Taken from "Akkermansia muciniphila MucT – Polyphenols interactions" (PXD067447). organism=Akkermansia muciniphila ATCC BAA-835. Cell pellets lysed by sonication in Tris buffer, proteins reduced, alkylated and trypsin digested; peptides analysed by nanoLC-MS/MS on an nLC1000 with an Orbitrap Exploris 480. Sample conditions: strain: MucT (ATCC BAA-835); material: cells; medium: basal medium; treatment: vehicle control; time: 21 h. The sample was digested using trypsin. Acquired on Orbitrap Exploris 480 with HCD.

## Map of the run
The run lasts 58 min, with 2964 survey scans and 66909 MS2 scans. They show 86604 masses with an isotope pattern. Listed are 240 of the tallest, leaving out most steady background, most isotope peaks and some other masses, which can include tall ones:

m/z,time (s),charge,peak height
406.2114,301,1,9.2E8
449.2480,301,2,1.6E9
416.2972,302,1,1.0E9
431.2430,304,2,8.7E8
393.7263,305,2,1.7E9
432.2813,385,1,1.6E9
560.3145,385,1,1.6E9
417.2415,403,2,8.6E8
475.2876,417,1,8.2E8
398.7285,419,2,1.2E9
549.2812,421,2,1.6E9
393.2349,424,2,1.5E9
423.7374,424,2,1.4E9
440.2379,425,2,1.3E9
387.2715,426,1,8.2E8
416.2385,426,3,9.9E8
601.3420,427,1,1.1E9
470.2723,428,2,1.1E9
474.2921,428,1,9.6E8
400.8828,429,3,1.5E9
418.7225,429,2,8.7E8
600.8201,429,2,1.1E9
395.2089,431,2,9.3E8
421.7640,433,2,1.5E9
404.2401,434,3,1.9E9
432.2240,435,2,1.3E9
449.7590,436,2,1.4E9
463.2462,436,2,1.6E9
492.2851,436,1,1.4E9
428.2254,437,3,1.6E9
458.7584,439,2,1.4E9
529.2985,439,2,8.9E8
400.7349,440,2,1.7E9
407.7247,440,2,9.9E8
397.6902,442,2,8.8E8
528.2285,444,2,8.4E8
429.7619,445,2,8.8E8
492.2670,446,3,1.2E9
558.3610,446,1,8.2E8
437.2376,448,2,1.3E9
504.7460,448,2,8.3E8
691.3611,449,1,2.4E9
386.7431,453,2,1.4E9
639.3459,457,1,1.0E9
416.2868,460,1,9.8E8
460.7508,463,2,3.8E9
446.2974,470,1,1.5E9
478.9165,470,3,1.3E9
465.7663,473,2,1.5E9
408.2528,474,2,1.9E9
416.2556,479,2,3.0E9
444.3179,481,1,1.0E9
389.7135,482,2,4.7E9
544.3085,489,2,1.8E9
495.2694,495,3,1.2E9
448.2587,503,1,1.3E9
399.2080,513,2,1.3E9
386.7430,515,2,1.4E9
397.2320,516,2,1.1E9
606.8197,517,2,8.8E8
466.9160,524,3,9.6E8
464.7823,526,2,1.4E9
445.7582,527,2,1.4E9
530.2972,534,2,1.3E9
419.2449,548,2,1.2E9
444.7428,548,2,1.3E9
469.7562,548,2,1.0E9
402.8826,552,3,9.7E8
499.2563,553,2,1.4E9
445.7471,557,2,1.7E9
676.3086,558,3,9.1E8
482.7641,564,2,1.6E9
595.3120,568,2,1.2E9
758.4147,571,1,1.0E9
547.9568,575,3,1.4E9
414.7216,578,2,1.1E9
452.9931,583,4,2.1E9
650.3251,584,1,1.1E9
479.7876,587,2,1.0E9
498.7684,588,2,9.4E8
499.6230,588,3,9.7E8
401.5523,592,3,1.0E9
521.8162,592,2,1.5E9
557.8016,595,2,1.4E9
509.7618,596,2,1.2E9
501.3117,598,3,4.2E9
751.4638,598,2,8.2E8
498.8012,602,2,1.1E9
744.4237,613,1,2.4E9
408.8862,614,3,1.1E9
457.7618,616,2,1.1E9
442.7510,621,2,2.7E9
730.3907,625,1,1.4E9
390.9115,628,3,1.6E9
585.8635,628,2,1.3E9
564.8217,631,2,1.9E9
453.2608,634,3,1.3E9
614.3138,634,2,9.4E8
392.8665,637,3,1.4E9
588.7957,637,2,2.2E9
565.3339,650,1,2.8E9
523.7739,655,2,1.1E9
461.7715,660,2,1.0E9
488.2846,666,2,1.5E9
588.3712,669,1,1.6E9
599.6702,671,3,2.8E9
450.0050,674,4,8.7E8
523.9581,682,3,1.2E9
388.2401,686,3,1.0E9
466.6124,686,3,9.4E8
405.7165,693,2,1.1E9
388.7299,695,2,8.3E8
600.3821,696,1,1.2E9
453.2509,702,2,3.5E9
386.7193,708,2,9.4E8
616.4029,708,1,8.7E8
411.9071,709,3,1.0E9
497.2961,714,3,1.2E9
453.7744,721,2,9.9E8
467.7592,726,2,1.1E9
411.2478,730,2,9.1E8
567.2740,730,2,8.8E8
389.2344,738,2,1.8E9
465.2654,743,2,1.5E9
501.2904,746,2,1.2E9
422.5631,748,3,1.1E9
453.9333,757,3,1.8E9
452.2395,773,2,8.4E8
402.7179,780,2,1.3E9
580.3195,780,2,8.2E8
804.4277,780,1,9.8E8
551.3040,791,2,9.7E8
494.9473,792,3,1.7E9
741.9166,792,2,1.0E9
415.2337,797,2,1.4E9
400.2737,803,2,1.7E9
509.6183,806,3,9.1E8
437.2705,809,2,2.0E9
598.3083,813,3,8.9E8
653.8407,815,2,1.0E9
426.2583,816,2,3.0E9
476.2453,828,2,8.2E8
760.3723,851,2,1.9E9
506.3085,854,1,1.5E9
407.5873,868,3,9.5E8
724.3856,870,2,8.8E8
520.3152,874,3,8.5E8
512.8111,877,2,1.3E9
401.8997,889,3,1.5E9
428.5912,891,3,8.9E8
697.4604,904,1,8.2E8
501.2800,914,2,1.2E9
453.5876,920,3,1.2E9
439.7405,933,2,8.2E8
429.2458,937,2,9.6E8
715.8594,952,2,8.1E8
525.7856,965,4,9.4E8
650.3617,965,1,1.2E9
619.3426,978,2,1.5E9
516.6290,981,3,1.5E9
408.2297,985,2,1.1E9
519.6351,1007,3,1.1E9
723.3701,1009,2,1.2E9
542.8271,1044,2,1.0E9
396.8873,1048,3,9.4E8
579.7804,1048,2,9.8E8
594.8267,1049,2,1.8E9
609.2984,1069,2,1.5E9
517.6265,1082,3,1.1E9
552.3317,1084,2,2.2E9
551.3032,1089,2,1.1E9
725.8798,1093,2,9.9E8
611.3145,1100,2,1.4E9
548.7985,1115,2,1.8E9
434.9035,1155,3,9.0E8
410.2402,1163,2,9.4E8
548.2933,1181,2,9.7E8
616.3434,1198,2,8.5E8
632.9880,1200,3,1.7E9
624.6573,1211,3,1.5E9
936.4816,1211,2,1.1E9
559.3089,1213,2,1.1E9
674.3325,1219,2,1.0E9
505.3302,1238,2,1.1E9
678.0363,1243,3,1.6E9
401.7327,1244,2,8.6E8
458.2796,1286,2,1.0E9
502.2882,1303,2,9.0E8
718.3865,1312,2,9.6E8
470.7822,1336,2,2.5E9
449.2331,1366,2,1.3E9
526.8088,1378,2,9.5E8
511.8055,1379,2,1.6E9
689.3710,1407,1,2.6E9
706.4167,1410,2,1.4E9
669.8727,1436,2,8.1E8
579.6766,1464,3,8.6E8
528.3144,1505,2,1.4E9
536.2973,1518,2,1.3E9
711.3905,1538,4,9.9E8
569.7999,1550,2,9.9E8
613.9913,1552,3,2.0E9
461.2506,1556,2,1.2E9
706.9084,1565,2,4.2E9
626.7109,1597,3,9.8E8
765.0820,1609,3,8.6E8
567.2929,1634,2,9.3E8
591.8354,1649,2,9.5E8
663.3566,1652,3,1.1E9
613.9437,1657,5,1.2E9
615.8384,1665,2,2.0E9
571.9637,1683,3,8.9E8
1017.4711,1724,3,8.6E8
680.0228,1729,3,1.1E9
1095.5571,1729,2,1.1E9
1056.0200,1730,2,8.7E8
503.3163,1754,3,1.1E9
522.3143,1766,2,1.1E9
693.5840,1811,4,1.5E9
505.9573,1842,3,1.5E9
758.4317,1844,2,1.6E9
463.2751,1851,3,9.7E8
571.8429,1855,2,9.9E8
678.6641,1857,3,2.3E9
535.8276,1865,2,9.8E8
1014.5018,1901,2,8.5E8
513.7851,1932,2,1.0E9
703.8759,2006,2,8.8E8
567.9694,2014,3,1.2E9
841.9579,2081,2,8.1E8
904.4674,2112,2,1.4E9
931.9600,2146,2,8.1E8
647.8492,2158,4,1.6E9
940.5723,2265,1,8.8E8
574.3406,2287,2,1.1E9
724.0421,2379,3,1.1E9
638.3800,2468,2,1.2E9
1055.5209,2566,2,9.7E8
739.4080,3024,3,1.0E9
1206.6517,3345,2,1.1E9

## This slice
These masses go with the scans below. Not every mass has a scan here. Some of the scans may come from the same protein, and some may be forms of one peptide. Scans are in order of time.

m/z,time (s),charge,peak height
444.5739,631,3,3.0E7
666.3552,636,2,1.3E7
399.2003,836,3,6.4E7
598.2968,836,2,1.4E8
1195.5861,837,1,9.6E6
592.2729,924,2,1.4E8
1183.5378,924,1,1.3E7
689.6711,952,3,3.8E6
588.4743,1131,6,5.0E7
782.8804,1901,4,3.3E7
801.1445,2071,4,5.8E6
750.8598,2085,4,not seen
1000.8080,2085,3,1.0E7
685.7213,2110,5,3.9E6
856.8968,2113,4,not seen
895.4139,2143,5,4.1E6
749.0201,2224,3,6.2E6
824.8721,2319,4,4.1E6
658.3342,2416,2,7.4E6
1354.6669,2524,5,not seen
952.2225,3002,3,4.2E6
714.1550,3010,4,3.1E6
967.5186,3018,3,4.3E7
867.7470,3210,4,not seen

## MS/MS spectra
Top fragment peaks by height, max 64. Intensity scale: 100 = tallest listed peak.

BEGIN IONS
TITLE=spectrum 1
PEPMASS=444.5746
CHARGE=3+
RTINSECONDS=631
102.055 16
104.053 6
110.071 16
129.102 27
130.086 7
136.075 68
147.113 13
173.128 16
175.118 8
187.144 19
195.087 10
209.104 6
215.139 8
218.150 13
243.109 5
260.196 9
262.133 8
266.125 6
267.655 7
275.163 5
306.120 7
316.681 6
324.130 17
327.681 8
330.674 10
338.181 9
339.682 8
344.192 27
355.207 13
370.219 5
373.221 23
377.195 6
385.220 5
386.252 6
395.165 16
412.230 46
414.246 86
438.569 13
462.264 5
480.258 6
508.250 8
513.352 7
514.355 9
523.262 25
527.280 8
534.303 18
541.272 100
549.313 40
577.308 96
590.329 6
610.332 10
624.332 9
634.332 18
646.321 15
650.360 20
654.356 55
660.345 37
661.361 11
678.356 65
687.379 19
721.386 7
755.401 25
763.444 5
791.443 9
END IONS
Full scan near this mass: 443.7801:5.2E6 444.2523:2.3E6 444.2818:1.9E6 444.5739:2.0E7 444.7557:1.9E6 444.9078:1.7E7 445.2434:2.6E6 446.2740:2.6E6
Assigned peaks: [(147.113, "y1+"), (218.150, "y2+"), (355.207, "y3+"), (412.230, "y4+"), (541.272, "y5+"), (654.356, "y6+"), (327.681, "y6++"), (755.401, "y7+"), (414.246, "b4+"), (577.308, "b5+"), (678.356, "b6+"), (339.682, "b6++"), (791.443, "b7+"), (129.102, "y1-H2O+"), (130.086, "y1-NH3+"), (338.181, "y3-NH3+"), (523.262, "y5-H2O+"), (262.133, "y5-H2O++"), (660.345, "b6-H2O+"), (330.674, "b6-H2O++"), (386.252, "a4+"), (549.313, "a5+"), (650.360, "a6+"), (763.444, "a7+"), (438.569, "p-H2O+++"), (187.144, "internal TL-CO"), (195.087, "internal GH"), (209.104, "internal HA"), (215.139, "internal TL"), (266.125, "internal GHA"), (306.120, "internal EGH-H2O"), (324.130, "internal EGH"), (395.165, "internal EGHA"), (102.055, "immonium E"), (110.071, "immonium H"), (136.075, "immonium Y")]
Peptide matches:
1. RVTGYTLEGHAK	very strong

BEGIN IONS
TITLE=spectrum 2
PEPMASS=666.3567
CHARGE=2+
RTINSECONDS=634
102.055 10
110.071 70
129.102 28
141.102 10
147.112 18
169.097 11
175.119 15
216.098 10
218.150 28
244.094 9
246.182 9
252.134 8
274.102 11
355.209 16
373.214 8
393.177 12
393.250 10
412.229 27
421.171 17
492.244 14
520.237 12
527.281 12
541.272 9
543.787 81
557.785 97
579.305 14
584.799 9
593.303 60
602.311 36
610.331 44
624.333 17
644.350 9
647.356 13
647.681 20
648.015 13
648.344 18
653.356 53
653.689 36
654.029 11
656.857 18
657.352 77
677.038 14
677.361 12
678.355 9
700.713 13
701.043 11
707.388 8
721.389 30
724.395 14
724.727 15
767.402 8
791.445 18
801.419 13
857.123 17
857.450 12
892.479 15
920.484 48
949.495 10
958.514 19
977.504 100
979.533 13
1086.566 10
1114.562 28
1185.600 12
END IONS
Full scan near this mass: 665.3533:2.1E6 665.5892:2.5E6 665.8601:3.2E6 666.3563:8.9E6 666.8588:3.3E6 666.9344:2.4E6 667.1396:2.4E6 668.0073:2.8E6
The same neutral mass as scan 1, in a different charge state and at about the same time. Shared peaks include scan 1's b6+, b7+, y1+, y2+, y3+, y4+ and y5+.
Assigned peaks: [(147.112, "y1+"), (218.150, "y2+"), (355.209, "y3+"), (412.229, "y4+"), (541.272, "y5+"), (678.355, "b6+"), (791.445, "b7+"), (920.484, "b8+"), (977.504, "b9+"), (1114.562, "b10+"), (557.785, "b10++"), (1185.600, "b11+"), (593.303, "b11++"), (129.102, "y1-H2O+"), (579.305, "y11-H2O++"), (1086.566, "a10+"), (657.352, "p-H2O++"), (102.055, "immonium E"), (110.071, "immonium H")]
Peptide matches:
1. RVTGYTLEGHAK	very strong

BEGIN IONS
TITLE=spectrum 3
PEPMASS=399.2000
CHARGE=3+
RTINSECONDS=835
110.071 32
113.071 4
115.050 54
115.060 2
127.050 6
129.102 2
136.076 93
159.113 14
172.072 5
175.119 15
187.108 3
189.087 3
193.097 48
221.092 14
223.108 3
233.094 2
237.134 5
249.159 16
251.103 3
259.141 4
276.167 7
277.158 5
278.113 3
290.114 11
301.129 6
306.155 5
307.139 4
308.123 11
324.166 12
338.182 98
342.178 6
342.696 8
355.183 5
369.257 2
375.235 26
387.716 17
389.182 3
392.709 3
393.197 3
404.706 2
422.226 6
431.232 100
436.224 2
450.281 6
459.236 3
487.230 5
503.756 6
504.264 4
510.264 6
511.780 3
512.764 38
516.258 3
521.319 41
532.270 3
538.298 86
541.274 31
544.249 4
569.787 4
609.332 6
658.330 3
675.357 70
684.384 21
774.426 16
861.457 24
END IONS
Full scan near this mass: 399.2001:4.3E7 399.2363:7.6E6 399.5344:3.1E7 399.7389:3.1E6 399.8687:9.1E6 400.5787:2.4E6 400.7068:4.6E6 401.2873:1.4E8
Assigned peaks: [(175.119, "y1+"), (276.167, "y2+"), (375.235, "y3+"), (538.298, "y4+"), (675.357, "y5+"), (338.182, "y5++"), (774.426, "y6+"), (387.716, "y6++"), (861.457, "y7+"), (431.232, "y7++"), (512.764, "y8++"), (342.178, "y8+++"), (541.274, "y9++"), (569.787, "y10++"), (115.050, "b2+"), (172.072, "b3+"), (259.141, "y2-NH3+"), (658.330, "y5-NH3+"), (422.226, "y7-H2O++"), (503.756, "y8-H2O++"), (532.270, "y9-H2O++"), (393.197, "p-H2O+++"), (159.113, "internal SV-CO"), (187.108, "internal SV"), (193.097, "internal GY-CO"), (221.092, "internal GY"), (223.108, "internal YS-CO"), (233.094, "internal YS-H2O"), (237.134, "internal VH"), (251.103, "internal YS"), (278.113, "internal GGY"), (290.114, "internal GYS-H2O"), (301.129, "internal HY"), (306.155, "internal SVH-H2O"), (308.123, "internal GYS"), (324.166, "internal SVH"), (487.230, "internal YSVH"), (110.071, "immonium H"), (136.076, "immonium Y")]
Peptide matches:
1. GGGYSVHYVTR	very strong

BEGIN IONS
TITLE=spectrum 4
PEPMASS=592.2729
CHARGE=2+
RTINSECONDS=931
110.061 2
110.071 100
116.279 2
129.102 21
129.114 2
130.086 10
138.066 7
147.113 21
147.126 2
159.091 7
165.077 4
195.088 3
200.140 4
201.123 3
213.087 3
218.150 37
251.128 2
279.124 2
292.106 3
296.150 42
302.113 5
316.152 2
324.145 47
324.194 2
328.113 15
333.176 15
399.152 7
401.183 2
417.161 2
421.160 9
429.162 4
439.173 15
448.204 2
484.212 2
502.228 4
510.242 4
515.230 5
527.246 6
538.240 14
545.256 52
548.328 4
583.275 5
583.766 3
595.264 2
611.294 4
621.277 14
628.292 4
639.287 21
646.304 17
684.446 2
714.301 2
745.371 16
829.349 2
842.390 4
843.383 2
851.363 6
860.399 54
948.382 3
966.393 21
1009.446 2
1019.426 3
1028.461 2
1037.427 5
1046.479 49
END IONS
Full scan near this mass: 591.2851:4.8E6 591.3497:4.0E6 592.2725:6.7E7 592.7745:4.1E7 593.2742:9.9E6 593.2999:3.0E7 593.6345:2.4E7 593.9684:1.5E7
Assigned peaks: [(147.113, "y1+"), (218.150, "y2+"), (333.176, "y3+"), (448.204, "y4+"), (545.256, "y5+"), (646.304, "y6+"), (745.371, "y7+"), (860.399, "y8+"), (1046.479, "y9+"), (324.145, "b2+"), (439.173, "b3+"), (538.240, "b4+"), (639.287, "b5+"), (851.363, "b7+"), (966.393, "b8+"), (1037.427, "b9+"), (129.102, "y1-H2O+"), (130.086, "y1-NH3+"), (200.140, "y2-H2O+"), (201.123, "y2-NH3+"), (316.152, "y3-NH3+"), (527.246, "y5-H2O+"), (628.292, "y6-H2O+"), (842.390, "y8-H2O+"), (1028.461, "y9-H2O+"), (515.230, "y9-NH3++"), (421.160, "b3-H2O+"), (621.277, "b5-H2O+"), (948.382, "b8-H2O+"), (1019.426, "b9-H2O+"), (296.150, "a2+"), (510.242, "a4+"), (611.294, "a5+"), (213.087, "internal PD"), (302.113, "internal WD"), (328.113, "internal PDD"), (399.152, "internal PDDA"), (401.183, "internal WDV"), (429.162, "internal TPDD"), (502.228, "internal WDVT"), (110.071, "immonium H"), (159.091, "immonium W")]
Peptide matches:
1. HWDVTPDDAK	very strong

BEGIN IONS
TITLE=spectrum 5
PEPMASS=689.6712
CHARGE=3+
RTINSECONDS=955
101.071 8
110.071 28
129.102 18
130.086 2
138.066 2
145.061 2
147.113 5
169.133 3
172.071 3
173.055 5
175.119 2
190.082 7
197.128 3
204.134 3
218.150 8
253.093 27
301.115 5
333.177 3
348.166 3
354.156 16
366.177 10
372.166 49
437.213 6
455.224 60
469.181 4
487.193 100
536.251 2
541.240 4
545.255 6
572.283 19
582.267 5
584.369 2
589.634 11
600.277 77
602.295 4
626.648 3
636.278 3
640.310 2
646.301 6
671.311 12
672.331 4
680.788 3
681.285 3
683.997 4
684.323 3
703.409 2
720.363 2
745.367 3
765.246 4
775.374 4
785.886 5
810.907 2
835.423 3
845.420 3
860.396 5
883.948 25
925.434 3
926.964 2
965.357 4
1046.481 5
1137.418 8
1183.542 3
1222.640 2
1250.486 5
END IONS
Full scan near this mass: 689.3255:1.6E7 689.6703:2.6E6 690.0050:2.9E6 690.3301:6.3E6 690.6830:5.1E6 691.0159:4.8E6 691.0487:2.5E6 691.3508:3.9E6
Relative to scan 4, the neutral mass is about 883.46 Da heavier. Recurring here: that scan's y1+, y2+, y3+, y5+, y6+, y7+, y8+ and y9+.
Assigned peaks: [(147.113, "y1+"), (218.150, "y2+"), (333.177, "y3+"), (545.255, "y5+"), (646.301, "y6+"), (745.367, "y7+"), (860.396, "y8+"), (1046.481, "y9+"), (1183.542, "y10+"), (720.363, "y12++"), (785.886, "y13++"), (835.423, "y14++"), (883.948, "y15++"), (589.634, "y15+++"), (173.055, "b2+"), (301.115, "b3+"), (925.434, "b16++"), (129.102, "y1-H2O+"), (130.086, "y1-NH3+"), (145.061, "a2+"), (683.997, "p-NH3+++"), (101.071, "immonium Q"), (110.071, "immonium H")]
Peptide matches:
1. DGQPVMKKHWDVTPDDAK	very strong

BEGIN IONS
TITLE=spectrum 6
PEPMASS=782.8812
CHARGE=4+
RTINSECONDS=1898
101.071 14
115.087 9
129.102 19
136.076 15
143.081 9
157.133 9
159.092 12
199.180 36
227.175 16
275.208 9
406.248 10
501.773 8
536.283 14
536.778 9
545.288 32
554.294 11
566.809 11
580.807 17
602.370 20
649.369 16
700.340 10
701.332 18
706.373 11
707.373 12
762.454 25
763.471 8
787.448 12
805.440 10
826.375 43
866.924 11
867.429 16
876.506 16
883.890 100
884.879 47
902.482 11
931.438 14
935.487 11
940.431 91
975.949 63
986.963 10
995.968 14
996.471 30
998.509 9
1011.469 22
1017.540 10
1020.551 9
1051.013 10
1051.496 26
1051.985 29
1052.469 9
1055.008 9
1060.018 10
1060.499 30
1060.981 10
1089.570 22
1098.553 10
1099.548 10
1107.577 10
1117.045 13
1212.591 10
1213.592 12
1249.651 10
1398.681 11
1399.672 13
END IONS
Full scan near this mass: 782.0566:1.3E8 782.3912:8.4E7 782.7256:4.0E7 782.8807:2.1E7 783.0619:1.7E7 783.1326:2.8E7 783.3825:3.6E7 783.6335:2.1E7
Assigned peaks: [(275.208, "y2+"), (406.248, "y3+"), (602.370, "y5+"), (787.448, "y7+"), (902.482, "y8+"), (826.375, "y16++"), (883.890, "y17++"), (940.431, "y18++"), (975.949, "y19++"), (1011.469, "y20++"), (536.283, "b5+"), (649.369, "b6+"), (762.454, "b7+"), (1020.551, "b10+"), (1107.577, "b11+"), (554.294, "b11++"), (1249.651, "b13+"), (129.102, "y1-H2O+"), (501.773, "b10-H2O++"), (1089.570, "b11-H2O+"), (545.288, "b11-H2O++"), (580.807, "b12-H2O++"), (115.087, "internal AA-CO"), (143.081, "internal AA"), (199.180, "internal II-CO"), (227.175, "internal II"), (101.071, "immonium Q")]
Peptide matches:
1. DGIIHLINSGSAALDGCM[+15.9949]ACT[-18.0106]GKDGQPVMKK	moderate

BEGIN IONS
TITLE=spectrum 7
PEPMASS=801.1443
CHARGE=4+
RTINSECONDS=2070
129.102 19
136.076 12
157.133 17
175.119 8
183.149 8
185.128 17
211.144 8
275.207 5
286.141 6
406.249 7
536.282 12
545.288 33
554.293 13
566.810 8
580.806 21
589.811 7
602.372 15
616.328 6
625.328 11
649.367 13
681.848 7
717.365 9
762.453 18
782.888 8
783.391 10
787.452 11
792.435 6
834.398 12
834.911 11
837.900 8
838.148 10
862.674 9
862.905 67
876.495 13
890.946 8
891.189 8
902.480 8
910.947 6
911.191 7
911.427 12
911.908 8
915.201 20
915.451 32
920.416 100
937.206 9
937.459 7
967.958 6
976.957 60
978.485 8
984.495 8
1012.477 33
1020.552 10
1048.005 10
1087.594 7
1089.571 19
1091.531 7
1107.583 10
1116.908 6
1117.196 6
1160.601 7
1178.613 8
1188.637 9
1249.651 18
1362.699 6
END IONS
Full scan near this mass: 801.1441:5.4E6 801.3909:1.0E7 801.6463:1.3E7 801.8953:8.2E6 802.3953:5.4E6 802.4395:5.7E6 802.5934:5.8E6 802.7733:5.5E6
Assigned peaks: [(275.207, "y2+"), (406.249, "y3+"), (602.372, "y5+"), (787.452, "y7+"), (902.480, "y8+"), (1087.594, "y10+"), (1188.637, "y11+"), (1362.699, "y12+"), (681.848, "y12++"), (717.365, "y13++"), (782.888, "y14++"), (834.398, "y15++"), (862.905, "y16++"), (920.416, "y17++"), (976.957, "y18++"), (1012.477, "y19++"), (1048.005, "y20++"), (286.141, "b3+"), (536.282, "b5+"), (649.367, "b6+"), (762.453, "b7+"), (876.495, "b8+"), (1020.552, "b10+"), (1107.583, "b11+"), (554.293, "b11++"), (1178.613, "b12+"), (589.811, "b12++"), (1249.651, "b13+"), (625.328, "b13++"), (129.102, "y1-H2O+"), (911.908, "y17-NH3++"), (967.958, "y18-H2O++"), (1089.571, "b11-H2O+"), (545.288, "b11-H2O++"), (1160.601, "b12-H2O+"), (580.806, "b12-H2O++"), (616.328, "b13-H2O++"), (911.427, "b19-H2O++"), (157.133, "internal AL-CO"), (185.128, "internal AL"), (783.391, "y14++ M+1")]
Peptide matches:
1. DGIIHLINSGSAALDGCMAC[+71.0371]TGKDGQPVMKK	strong

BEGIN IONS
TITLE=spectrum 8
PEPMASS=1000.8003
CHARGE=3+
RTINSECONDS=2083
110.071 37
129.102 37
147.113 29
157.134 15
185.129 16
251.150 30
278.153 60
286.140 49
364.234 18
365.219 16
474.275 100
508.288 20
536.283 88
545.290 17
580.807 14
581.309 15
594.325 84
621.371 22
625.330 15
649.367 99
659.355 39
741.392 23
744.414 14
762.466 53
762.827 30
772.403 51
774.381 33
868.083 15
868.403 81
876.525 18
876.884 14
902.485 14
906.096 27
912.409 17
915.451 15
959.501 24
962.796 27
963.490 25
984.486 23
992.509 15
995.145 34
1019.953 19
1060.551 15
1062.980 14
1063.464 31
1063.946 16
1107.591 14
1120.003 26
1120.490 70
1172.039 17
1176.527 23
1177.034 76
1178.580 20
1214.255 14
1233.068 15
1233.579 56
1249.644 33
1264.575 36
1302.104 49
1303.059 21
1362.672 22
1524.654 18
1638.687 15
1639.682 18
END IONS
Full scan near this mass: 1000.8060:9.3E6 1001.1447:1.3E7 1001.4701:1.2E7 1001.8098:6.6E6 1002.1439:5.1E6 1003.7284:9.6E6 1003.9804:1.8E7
Against scan 7, this peptide measures about 201.17 Da lighter. Recurring here: that scan's b3+, b5+, b6+, b11+, b13+ and b13++.
Assigned peaks: [(147.113, "y1+"), (278.153, "y2+"), (474.275, "y4+"), (659.355, "y6+"), (774.381, "y7+"), (902.485, "y8+"), (959.501, "y9+"), (1060.551, "y10+"), (1638.687, "y16+"), (1176.527, "y24++"), (1233.068, "y25++"), (286.140, "b3+"), (536.283, "b5+"), (649.367, "b6+"), (1107.591, "b11+"), (1249.644, "b13+"), (625.330, "b13++"), (129.102, "y1-H2O+"), (762.827, "y15-NH3++"), (545.290, "b11-H2O++"), (580.807, "b12-H2O++"), (508.288, "a5+"), (621.371, "a6+"), (995.145, "p-NH3+++"), (157.134, "internal AL-CO"), (185.129, "internal AL"), (251.150, "internal IH"), (364.234, "internal IIH"), (110.071, "immonium H"), (581.309, "b12-H2O++ M+1"), (1639.682, "y16+ M+1")]
Peptide matches:
1. DGIIHLINSGSAALD[-18.0106]GCM[+15.9949]ACTGKDGQPVMK	weak
2. DGIIHLINSGSAALDGCM[+15.9949]ACT[-18.0106]GKDGQPVMK	very weak

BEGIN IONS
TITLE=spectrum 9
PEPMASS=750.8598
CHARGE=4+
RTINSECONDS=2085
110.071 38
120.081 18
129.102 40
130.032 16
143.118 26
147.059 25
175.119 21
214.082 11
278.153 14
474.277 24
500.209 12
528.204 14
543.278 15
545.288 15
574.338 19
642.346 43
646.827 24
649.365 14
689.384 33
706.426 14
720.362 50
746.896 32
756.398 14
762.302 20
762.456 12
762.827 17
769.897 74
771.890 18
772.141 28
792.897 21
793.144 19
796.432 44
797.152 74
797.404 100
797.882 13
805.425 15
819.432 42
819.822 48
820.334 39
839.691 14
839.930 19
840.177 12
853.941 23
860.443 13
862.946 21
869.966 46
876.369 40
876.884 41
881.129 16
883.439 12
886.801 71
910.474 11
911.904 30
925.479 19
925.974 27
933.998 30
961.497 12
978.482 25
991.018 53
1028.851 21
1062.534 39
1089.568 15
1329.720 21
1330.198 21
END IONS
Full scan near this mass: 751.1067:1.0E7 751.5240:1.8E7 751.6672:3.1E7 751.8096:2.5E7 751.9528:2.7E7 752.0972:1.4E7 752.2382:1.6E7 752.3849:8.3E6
Assigned peaks: [(278.153, "y2+"), (474.277, "y4+"), (876.369, "y17++"), (911.904, "y18++"), (649.365, "b6+"), (762.456, "b7+"), (129.102, "y1-H2O+"), (1089.568, "b11-H2O+"), (545.288, "b11-H2O++"), (110.071, "immonium H")]
Peptide matches:
1. DGIIHLINSGSAALDGCM[+15.9949]ACT[-18.0106]GKDGQPVMK	very weak
2. DGIIHLINSGSAALD[-18.0106]GCM[+15.9949]ACTGKDGQPVMK	very weak
3. DGIIHLINSGSAALDGCM[+15.9949]ACTGKD[-18.0106]GQPVMK	very weak

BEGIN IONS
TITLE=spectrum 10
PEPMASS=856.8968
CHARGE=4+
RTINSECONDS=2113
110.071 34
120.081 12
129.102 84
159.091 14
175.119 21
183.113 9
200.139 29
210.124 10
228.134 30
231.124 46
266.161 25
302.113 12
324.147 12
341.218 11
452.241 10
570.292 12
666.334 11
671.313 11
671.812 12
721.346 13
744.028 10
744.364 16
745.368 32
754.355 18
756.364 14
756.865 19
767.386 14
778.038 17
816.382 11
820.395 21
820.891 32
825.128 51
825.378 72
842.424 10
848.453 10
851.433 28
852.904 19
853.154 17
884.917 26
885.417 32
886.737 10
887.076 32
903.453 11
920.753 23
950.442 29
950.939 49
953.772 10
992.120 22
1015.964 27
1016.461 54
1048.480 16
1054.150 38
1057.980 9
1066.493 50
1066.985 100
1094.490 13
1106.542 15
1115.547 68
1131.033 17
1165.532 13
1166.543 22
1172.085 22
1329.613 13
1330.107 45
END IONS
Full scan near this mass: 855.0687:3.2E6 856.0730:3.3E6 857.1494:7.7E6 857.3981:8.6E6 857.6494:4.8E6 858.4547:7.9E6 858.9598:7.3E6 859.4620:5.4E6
Assigned peaks: [(175.119, "y1+"), (671.313, "y10++"), (756.364, "y12++"), (820.395, "y13++"), (884.917, "y14++"), (950.442, "y15++"), (1015.964, "y16++"), (1066.493, "y17++"), (1329.613, "y22++"), (886.737, "y22+++"), (266.161, "b2+"), (452.241, "b3+"), (666.334, "b5+"), (767.386, "b6+"), (1094.490, "b9+"), (1165.532, "b10+"), (1057.980, "y17-NH3++"), (754.355, "b13-H2O++"), (110.071, "immonium H"), (120.081, "immonium F"), (159.091, "immonium W"), (671.812, "y10++ M+1"), (756.865, "y12++ M+1"), (820.891, "y13++ M+1"), (885.417, "y14++ M+1"), (950.939, "y15++ M+1"), (1016.461, "y16++ M+1"), (1066.985, "y17++ M+1")]
Peptide matches:
1. KHWDVTPDDAKTMMEQAVWCPANREYFR	very strong

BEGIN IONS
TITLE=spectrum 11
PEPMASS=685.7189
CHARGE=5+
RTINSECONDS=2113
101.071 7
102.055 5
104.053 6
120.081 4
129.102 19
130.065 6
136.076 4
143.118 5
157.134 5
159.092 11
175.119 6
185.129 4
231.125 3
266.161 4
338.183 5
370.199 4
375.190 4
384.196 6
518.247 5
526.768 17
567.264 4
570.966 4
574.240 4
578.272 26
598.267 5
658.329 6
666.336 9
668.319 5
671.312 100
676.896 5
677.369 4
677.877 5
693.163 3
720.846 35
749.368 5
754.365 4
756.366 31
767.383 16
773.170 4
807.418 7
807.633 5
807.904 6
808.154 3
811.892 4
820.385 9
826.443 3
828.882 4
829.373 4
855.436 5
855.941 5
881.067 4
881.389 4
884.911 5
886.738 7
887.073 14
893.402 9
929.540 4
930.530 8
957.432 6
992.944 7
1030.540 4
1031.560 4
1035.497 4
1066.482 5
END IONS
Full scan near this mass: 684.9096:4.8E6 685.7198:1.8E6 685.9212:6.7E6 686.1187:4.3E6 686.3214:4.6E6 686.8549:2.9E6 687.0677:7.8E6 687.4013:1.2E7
The same neutral mass as scan 10, at another charge and at about the same time. Shared peaks include that scan's b5+, b6+, y1+, y10++, y12++, y14++, y17++ and y22+++.
Assigned peaks: [(175.119, "y1+"), (526.768, "y8++"), (578.272, "y9++"), (671.312, "y10++"), (720.846, "y11++"), (756.366, "y12++"), (884.911, "y14++"), (1066.482, "y17++"), (886.738, "y22+++"), (266.161, "b2+"), (567.264, "b4+"), (666.336, "b5+"), (767.383, "b6+"), (384.196, "b6++"), (828.882, "b14++"), (893.402, "b15++"), (957.432, "b16++"), (992.944, "b17++"), (1035.497, "y8-NH3+"), (749.368, "b6-H2O+"), (375.190, "b6-H2O++"), (101.071, "immonium Q"), (102.055, "immonium E"), (104.053, "immonium M"), (120.081, "immonium F"), (136.076, "immonium Y"), (159.092, "immonium W"), (887.073, "y22+++ M+1")]
Peptide matches:
1. KHWDVTPDDAKTMMEQAVWCPANREYFR	strong

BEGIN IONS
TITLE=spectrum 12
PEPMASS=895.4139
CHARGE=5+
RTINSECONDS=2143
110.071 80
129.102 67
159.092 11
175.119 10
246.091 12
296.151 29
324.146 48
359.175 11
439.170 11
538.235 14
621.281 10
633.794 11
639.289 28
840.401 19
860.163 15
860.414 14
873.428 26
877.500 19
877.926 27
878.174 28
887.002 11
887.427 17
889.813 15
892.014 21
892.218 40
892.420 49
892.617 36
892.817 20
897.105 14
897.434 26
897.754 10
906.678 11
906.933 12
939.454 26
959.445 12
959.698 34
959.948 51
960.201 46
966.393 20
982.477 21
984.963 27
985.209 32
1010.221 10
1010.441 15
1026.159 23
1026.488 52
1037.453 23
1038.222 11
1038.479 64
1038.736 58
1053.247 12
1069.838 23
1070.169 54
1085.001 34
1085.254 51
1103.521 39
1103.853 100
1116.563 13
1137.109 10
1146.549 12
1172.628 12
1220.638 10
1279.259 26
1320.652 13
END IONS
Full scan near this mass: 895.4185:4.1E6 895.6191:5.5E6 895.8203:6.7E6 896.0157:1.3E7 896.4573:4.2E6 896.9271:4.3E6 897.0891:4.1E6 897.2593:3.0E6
Compared with scan 4, the neutral mass is about 3289.50 Da heavier. Recurring here: scan 4's b2+, b3+, b4+, b5+ and b8+.
Assigned peaks: [(175.119, "y1+"), (939.454, "y24+++"), (982.477, "y25+++"), (1026.159, "y26+++"), (1069.838, "y27+++"), (1103.521, "y28+++"), (324.146, "b2+"), (439.170, "b3+"), (538.235, "b4+"), (639.289, "b5+"), (966.393, "b8+"), (1037.453, "b9+"), (633.794, "b11++"), (887.427, "y15-NH3++"), (621.281, "b5-H2O+"), (296.151, "a2+"), (892.014, "p-NH3^5"), (110.071, "immonium H"), (159.092, "immonium W"), (892.218, "p-NH3^5 M+1"), (892.420, "p-NH3^5 M+2"), (892.617, "p-NH3^5 M+3"), (1026.488, "y26+++ M+1"), (1070.169, "y27+++ M+1"), (1103.853, "y28+++ M+1")]
Peptide matches:
1. HWDVTPDDAKTMMEQAVWCPANREYFRGGGYSVHYVTR	strong

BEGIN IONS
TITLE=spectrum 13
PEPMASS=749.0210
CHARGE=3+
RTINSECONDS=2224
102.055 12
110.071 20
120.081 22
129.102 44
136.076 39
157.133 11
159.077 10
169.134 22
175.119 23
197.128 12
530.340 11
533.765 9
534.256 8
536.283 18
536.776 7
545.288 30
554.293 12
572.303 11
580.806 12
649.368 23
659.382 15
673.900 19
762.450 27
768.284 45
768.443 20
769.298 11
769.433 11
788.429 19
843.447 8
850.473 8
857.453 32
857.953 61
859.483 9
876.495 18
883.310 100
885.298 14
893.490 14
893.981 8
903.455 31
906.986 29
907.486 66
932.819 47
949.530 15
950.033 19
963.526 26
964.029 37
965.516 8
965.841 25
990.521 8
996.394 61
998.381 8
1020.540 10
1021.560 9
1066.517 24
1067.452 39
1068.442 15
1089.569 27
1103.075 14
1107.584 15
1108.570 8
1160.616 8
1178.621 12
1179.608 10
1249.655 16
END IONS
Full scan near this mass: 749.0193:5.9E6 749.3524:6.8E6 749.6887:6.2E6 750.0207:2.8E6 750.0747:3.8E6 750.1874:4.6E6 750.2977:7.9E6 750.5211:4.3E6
Against scan 7, the neutral mass is about 956.51 Da lighter. The peaks in common include that scan's b6+, b7+, b8+, b10+, b11+, b11++, b12+ and b13+.
Assigned peaks: [(768.284, "y8+"), (883.310, "y9+"), (996.394, "y10+"), (536.283, "b5+"), (649.368, "b6+"), (762.450, "b7+"), (876.495, "b8+"), (963.526, "b9+"), (1020.540, "b10+"), (1107.584, "b11+"), (554.293, "b11++"), (1178.621, "b12+"), (1249.655, "b13+"), (129.102, "y1-H2O+"), (1089.569, "b11-H2O+"), (545.288, "b11-H2O++"), (1160.616, "b12-H2O+"), (580.806, "b12-H2O++"), (110.071, "immonium H")]
Peptide matches:
1. DGIIHLINSGSAALDGCM[+15.9949]ACT[-18.0106]GK	moderate

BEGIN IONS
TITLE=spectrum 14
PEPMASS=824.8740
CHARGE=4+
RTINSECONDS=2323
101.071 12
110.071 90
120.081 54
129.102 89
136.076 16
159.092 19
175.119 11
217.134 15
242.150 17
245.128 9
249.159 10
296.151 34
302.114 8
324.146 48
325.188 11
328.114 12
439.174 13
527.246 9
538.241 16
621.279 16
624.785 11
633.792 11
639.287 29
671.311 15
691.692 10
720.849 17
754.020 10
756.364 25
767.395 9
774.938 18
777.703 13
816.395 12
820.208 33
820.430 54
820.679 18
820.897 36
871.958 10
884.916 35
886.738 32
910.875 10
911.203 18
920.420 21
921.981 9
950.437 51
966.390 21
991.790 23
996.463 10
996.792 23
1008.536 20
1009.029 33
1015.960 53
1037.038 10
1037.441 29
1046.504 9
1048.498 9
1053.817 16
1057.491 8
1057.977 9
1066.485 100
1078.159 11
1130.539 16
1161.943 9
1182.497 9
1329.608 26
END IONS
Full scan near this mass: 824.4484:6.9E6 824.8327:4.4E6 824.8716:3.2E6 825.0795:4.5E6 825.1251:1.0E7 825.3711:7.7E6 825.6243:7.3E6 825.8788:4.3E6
Relative to scan 10, this peptide measures about 128.09 Da lighter. The peaks in common include scan 10's y10++, y12++, y14++, y15++, y16++, y17++, y22++ and y22+++. Moved by the same mass: that scan's b3+ to 324.146 (b2+ here), b5+ to 538.241 (b4+ here), b6+ to 639.287 (b5+ here), b9+ to 966.390 (b8+ here), b10+ to 1037.441 (b9+ here).
Assigned peaks: [(175.119, "y1+"), (671.311, "y10++"), (720.849, "y11++"), (756.364, "y12++"), (884.916, "y14++"), (950.437, "y15++"), (1015.960, "y16++"), (1066.485, "y17++"), (1130.539, "y18++"), (754.020, "y18+++"), (777.703, "y19+++"), (1329.608, "y22++"), (886.738, "y22+++"), (920.420, "y23+++"), (991.790, "y25+++"), (1053.817, "y26+++"), (324.146, "b2+"), (439.174, "b3+"), (538.241, "b4+"), (639.287, "b5+"), (966.390, "b8+"), (1037.441, "b9+"), (633.792, "b11++"), (1057.491, "y17-H2O++"), (1057.977, "y17-NH3++"), (621.279, "b5-H2O+"), (624.785, "b11-H2O++"), (296.151, "a2+"), (302.114, "internal WD"), (328.114, "internal PDD"), (527.246, "internal PDDAK"), (101.071, "immonium Q"), (110.071, "immonium H"), (120.081, "immonium F"), (136.076, "immonium Y"), (159.092, "immonium W")]
Peptide matches:
1. HWDVTPDDAKTMMEQAVWCPANREYFR	very strong

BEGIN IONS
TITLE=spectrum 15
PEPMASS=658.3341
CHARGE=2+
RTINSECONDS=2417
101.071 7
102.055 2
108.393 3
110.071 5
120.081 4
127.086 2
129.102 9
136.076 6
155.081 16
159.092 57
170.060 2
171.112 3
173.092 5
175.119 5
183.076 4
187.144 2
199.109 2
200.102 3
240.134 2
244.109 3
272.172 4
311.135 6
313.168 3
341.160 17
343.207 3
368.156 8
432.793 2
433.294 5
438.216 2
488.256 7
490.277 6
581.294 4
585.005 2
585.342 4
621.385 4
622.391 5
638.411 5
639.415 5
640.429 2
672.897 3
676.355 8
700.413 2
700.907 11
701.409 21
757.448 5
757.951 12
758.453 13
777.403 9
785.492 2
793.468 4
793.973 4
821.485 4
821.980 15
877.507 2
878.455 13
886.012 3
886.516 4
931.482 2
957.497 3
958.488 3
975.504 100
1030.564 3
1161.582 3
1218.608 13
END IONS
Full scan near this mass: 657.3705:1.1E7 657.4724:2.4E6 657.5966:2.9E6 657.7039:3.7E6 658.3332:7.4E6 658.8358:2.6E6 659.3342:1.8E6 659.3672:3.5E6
Assigned peaks: [(175.119, "y1+"), (272.172, "y2+"), (343.207, "y3+"), (490.277, "y4+"), (676.355, "y5+"), (777.403, "y6+"), (878.455, "y7+"), (975.504, "y8+"), (488.256, "y8++"), (1161.582, "y9+"), (581.294, "y9++"), (1218.608, "y10+"), (155.081, "b2+"), (341.160, "b3+"), (438.216, "b4+"), (957.497, "y8-H2O+"), (127.086, "a2+"), (313.168, "a3+"), (171.112, "internal PT-CO"), (199.109, "internal PT"), (244.109, "internal GW"), (120.081, "immonium F"), (159.092, "immonium W")]
Peptide matches:
1. PGWPTTWFAPR	very strong

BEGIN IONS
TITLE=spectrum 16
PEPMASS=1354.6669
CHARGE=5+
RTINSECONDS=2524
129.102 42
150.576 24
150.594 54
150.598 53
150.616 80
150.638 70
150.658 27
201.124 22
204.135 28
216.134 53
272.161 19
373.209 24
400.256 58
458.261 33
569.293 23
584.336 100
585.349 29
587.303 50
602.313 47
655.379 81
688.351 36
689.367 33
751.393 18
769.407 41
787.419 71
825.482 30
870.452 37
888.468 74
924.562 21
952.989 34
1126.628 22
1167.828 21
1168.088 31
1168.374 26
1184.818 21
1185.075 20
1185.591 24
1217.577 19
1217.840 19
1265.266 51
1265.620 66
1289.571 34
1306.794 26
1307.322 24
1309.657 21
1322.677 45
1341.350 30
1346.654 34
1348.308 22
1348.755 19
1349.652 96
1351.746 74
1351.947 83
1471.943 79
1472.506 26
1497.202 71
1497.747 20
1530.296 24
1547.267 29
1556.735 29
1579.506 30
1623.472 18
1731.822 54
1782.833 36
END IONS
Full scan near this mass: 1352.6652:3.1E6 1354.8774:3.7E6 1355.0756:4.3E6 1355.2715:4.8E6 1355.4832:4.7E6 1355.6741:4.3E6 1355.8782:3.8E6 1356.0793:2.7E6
Assigned peaks: nothing assigned
Peptide matches: none found

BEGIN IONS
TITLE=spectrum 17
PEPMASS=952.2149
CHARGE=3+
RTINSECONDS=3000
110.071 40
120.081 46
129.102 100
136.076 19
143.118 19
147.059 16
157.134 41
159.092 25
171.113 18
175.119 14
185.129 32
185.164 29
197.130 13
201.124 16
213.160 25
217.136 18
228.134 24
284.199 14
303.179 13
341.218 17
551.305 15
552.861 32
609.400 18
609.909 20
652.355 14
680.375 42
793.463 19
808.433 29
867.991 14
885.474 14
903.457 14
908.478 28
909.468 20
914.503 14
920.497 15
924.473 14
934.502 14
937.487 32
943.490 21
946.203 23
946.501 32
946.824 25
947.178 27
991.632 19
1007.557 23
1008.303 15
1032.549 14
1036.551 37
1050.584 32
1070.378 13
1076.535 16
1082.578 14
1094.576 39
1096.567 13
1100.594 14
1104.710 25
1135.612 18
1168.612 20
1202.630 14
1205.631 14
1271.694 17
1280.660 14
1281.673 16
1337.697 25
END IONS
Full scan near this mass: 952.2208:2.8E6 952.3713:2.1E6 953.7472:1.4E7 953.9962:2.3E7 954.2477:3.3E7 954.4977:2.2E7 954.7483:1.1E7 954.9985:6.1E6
Assigned peaks: [(680.375, "y6+"), (793.463, "y7+"), (908.478, "y8+"), (1007.557, "y9+"), (1094.576, "y10+"), (1280.660, "y11+"), (1337.697, "y12+"), (228.134, "b2+"), (341.218, "b3+"), (991.632, "b10+"), (1104.710, "b11+"), (552.861, "b11++"), (609.400, "b12++"), (129.102, "y1-H2O+"), (946.203, "p-NH3+++"), (284.199, "internal IVA"), (110.071, "immonium H"), (159.092, "immonium W"), (1281.673, "y11+ M+1")]
Peptide matches:
1. LNIVKGLGPVLIVAEGWSVDLPAEVHK via the M+1 peak	strong

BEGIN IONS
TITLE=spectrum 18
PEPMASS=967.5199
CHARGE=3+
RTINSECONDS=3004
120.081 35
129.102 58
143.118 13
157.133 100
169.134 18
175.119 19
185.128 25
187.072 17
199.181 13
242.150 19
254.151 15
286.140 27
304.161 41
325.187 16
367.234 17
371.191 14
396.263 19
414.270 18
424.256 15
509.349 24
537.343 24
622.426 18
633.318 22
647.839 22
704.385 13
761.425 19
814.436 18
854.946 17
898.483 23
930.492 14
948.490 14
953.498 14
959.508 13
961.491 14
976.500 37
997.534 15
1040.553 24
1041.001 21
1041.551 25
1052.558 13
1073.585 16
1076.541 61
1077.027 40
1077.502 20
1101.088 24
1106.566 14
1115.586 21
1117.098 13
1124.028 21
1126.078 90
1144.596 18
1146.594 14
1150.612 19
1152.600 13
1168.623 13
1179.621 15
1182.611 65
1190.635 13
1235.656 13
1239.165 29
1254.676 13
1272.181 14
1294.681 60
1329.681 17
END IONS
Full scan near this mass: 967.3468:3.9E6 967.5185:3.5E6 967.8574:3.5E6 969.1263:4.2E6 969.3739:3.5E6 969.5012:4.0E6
Assigned peaks: [(175.119, "y1+"), (304.161, "y2+"), (633.318, "y5+"), (761.425, "y6+"), (898.483, "y7+"), (997.534, "y8+"), (1294.681, "y11+"), (647.839, "y11++"), (704.385, "y12++"), (854.946, "y15++"), (976.500, "y17++"), (1041.001, "y18++"), (1076.541, "y19++"), (1126.078, "y20++"), (1182.611, "y21++"), (1239.165, "y22++"), (325.187, "b4+"), (424.256, "b5+"), (537.343, "b6+"), (1179.621, "y10-H2O+"), (143.118, "a2+"), (396.263, "a5+"), (509.349, "a6+"), (187.072, "internal EG"), (254.151, "internal GPV"), (367.234, "internal LGPV")]
Peptide matches:
1. GLGPVLIVAEGWSVDLPAEVHKTLDER	very strong

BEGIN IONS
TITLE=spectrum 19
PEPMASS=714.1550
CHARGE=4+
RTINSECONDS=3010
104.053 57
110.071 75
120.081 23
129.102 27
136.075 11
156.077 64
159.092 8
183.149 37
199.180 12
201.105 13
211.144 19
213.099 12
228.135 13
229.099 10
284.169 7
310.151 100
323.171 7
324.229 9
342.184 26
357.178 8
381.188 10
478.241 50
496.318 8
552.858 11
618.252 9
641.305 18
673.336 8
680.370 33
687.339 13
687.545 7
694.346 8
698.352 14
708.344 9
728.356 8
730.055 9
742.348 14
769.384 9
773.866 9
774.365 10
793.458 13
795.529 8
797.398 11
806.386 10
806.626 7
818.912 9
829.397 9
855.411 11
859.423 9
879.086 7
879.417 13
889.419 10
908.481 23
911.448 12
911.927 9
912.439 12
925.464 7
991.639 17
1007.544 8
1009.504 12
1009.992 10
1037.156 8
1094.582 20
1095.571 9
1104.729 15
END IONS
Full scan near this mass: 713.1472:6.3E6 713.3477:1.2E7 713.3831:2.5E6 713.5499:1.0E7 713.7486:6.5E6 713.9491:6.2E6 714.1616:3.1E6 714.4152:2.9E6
Assigned peaks: [(284.169, "y2+"), (680.370, "y6+"), (793.458, "y7+"), (908.481, "y8+"), (1007.544, "y9+"), (1094.582, "y10+"), (769.384, "y14++"), (818.912, "y15++"), (228.135, "b2+"), (991.639, "b10+"), (496.318, "b10++"), (1104.729, "b11+"), (552.858, "b11++"), (129.102, "y1-H2O+"), (357.178, "internal VAEG"), (110.071, "immonium H"), (159.092, "immonium W")]
Peptide matches:
1. LNIVKGLGPVLIVAEGWSVDLPAEVHK	strong
Probable co-eluting peptide: MPILENMVAGDKMDPVSAAHDLLSHFTYPAPGH/5 at m/z 713.15, with y1+ 156.077, y2+ 213.099, b2+ 229.099, y3+ 310.151, b3+ 342.184, y4+ 381.188, y5+ 478.241, y6+ 641.305, b6+ 698.352, y7+ 742.348, b7+ 829.397, y8+ 889.419

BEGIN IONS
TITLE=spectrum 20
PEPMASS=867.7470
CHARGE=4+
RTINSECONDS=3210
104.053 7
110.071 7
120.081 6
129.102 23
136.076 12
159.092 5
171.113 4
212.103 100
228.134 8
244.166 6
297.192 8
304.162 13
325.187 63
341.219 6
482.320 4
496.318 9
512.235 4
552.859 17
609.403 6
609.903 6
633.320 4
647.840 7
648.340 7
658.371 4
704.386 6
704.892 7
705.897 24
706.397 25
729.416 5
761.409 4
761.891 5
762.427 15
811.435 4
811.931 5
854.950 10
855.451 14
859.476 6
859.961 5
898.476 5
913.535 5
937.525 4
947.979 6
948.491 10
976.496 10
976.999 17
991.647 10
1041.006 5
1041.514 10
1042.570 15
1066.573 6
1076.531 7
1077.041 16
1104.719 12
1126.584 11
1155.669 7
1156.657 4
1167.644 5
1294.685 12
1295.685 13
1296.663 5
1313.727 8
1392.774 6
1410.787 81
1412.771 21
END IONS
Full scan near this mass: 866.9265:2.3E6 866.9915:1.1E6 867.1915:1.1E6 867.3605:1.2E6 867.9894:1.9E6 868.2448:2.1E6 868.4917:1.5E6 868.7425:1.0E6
Against scan 18, this peptide measures about 567.42 Da heavier. Shared peaks include that scan's y7+, y11+, y11++, y12++, y15++, y17++, y18++ and y19++.
Assigned peaks: [(304.162, "y2+"), (633.320, "y5+"), (761.409, "y6+"), (898.476, "y7+"), (1126.584, "y9+"), (1294.685, "y11+"), (647.840, "y11++"), (704.386, "y12++"), (761.891, "y13++"), (811.435, "y14++"), (854.950, "y15++"), (947.979, "y16++"), (976.496, "y17++"), (1041.006, "y18++"), (1076.531, "y19++"), (859.476, "y23+++"), (228.134, "b2+"), (341.219, "b3+"), (991.647, "b10+"), (496.318, "b10++"), (1104.719, "b11+"), (552.859, "b11++"), (609.403, "b12++"), (325.187, "internal GLGP"), (110.071, "immonium H"), (159.092, "immonium W"), (609.903, "b12++ M+1"), (648.340, "y11++ M+1"), (704.892, "y12++ M+1"), (811.931, "y14++ M+1"), (855.451, "y15++ M+1"), (976.999, "y17++ M+1"), (1041.514, "y18++ M+1"), (1077.041, "y19++ M+1"), (1295.685, "y11+ M+1")]
Peptide matches:
1. LNIVKGLGPVLIVAEGWSVDLPAEVHKTLDER	strong

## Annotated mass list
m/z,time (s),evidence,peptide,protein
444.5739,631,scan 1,RVTGYTLEGHAK,fucI
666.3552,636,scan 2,RVTGYTLEGHAK,fucI
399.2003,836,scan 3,GGGYSVHYVTR,fucI
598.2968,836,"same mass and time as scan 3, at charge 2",GGGYSVHYVTR,fucI
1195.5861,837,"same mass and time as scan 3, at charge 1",GGGYSVHYVTR,fucI
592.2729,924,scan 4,HWDVTPDDAK,fucI
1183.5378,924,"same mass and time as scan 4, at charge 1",HWDVTPDDAK,fucI
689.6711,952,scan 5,DGQPVMKKHWDVTPDDAK,fucI
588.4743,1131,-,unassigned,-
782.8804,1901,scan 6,DGIIHLINSGSAALDGCM[+15.9949]ACT[-18.0106]GKDGQPVMKK (uncertain),"fucI, if the peptide is right"
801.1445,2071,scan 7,DGIIHLINSGSAALDGCMAC[+71.0371]TGKDGQPVMKK,fucI
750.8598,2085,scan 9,DGIIHLINSGSAALDGCM[+15.9949]ACT[-18.0106]GKDGQPVMK (only a guess),"fucI, if the peptide is right"
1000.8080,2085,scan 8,DGIIHLINSGSAALD[-18.0106]GCM[+15.9949]ACTGKDGQPVMK (uncertain),"fucI, if the peptide is right"
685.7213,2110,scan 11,KHWDVTPDDAKTMMEQAVWCPANREYFR,fucI
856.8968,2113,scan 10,KHWDVTPDDAKTMMEQAVWCPANREYFR,fucI
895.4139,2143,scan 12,HWDVTPDDAKTMMEQAVWCPANREYFRGGGYSVHYVTR,fucI
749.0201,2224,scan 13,DGIIHLINSGSAALDGCM[+15.9949]ACT[-18.0106]GK (uncertain),"fucI, if the peptide is right"
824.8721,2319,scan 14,HWDVTPDDAKTMMEQAVWCPANREYFR,fucI
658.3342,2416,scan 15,PGWPTTWFAPR,fucI
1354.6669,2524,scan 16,unassigned,-
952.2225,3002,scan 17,LNIVKGLGPVLIVAEGWSVDLPAEVHK via the M+1 peak,fucI
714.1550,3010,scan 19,LNIVKGLGPVLIVAEGWSVDLPAEVHK,fucI
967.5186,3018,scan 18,GLGPVLIVAEGWSVDLPAEVHKTLDER,fucI
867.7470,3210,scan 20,LNIVKGLGPVLIVAEGWSVDLPAEVHKTLDER,fucI

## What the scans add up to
- Scans 1, 2, 3, 4, 5, 7, 10, 11, 12, 14, 15, 17, 18, 19 and 20: 12 peptides of L-fucose isomerase (fucI, B2UN39). These scans cover residues 372-452, 462-493 and 496-506 of its 592 residues. Scans 6, 8, 9 and 13 may belong here too.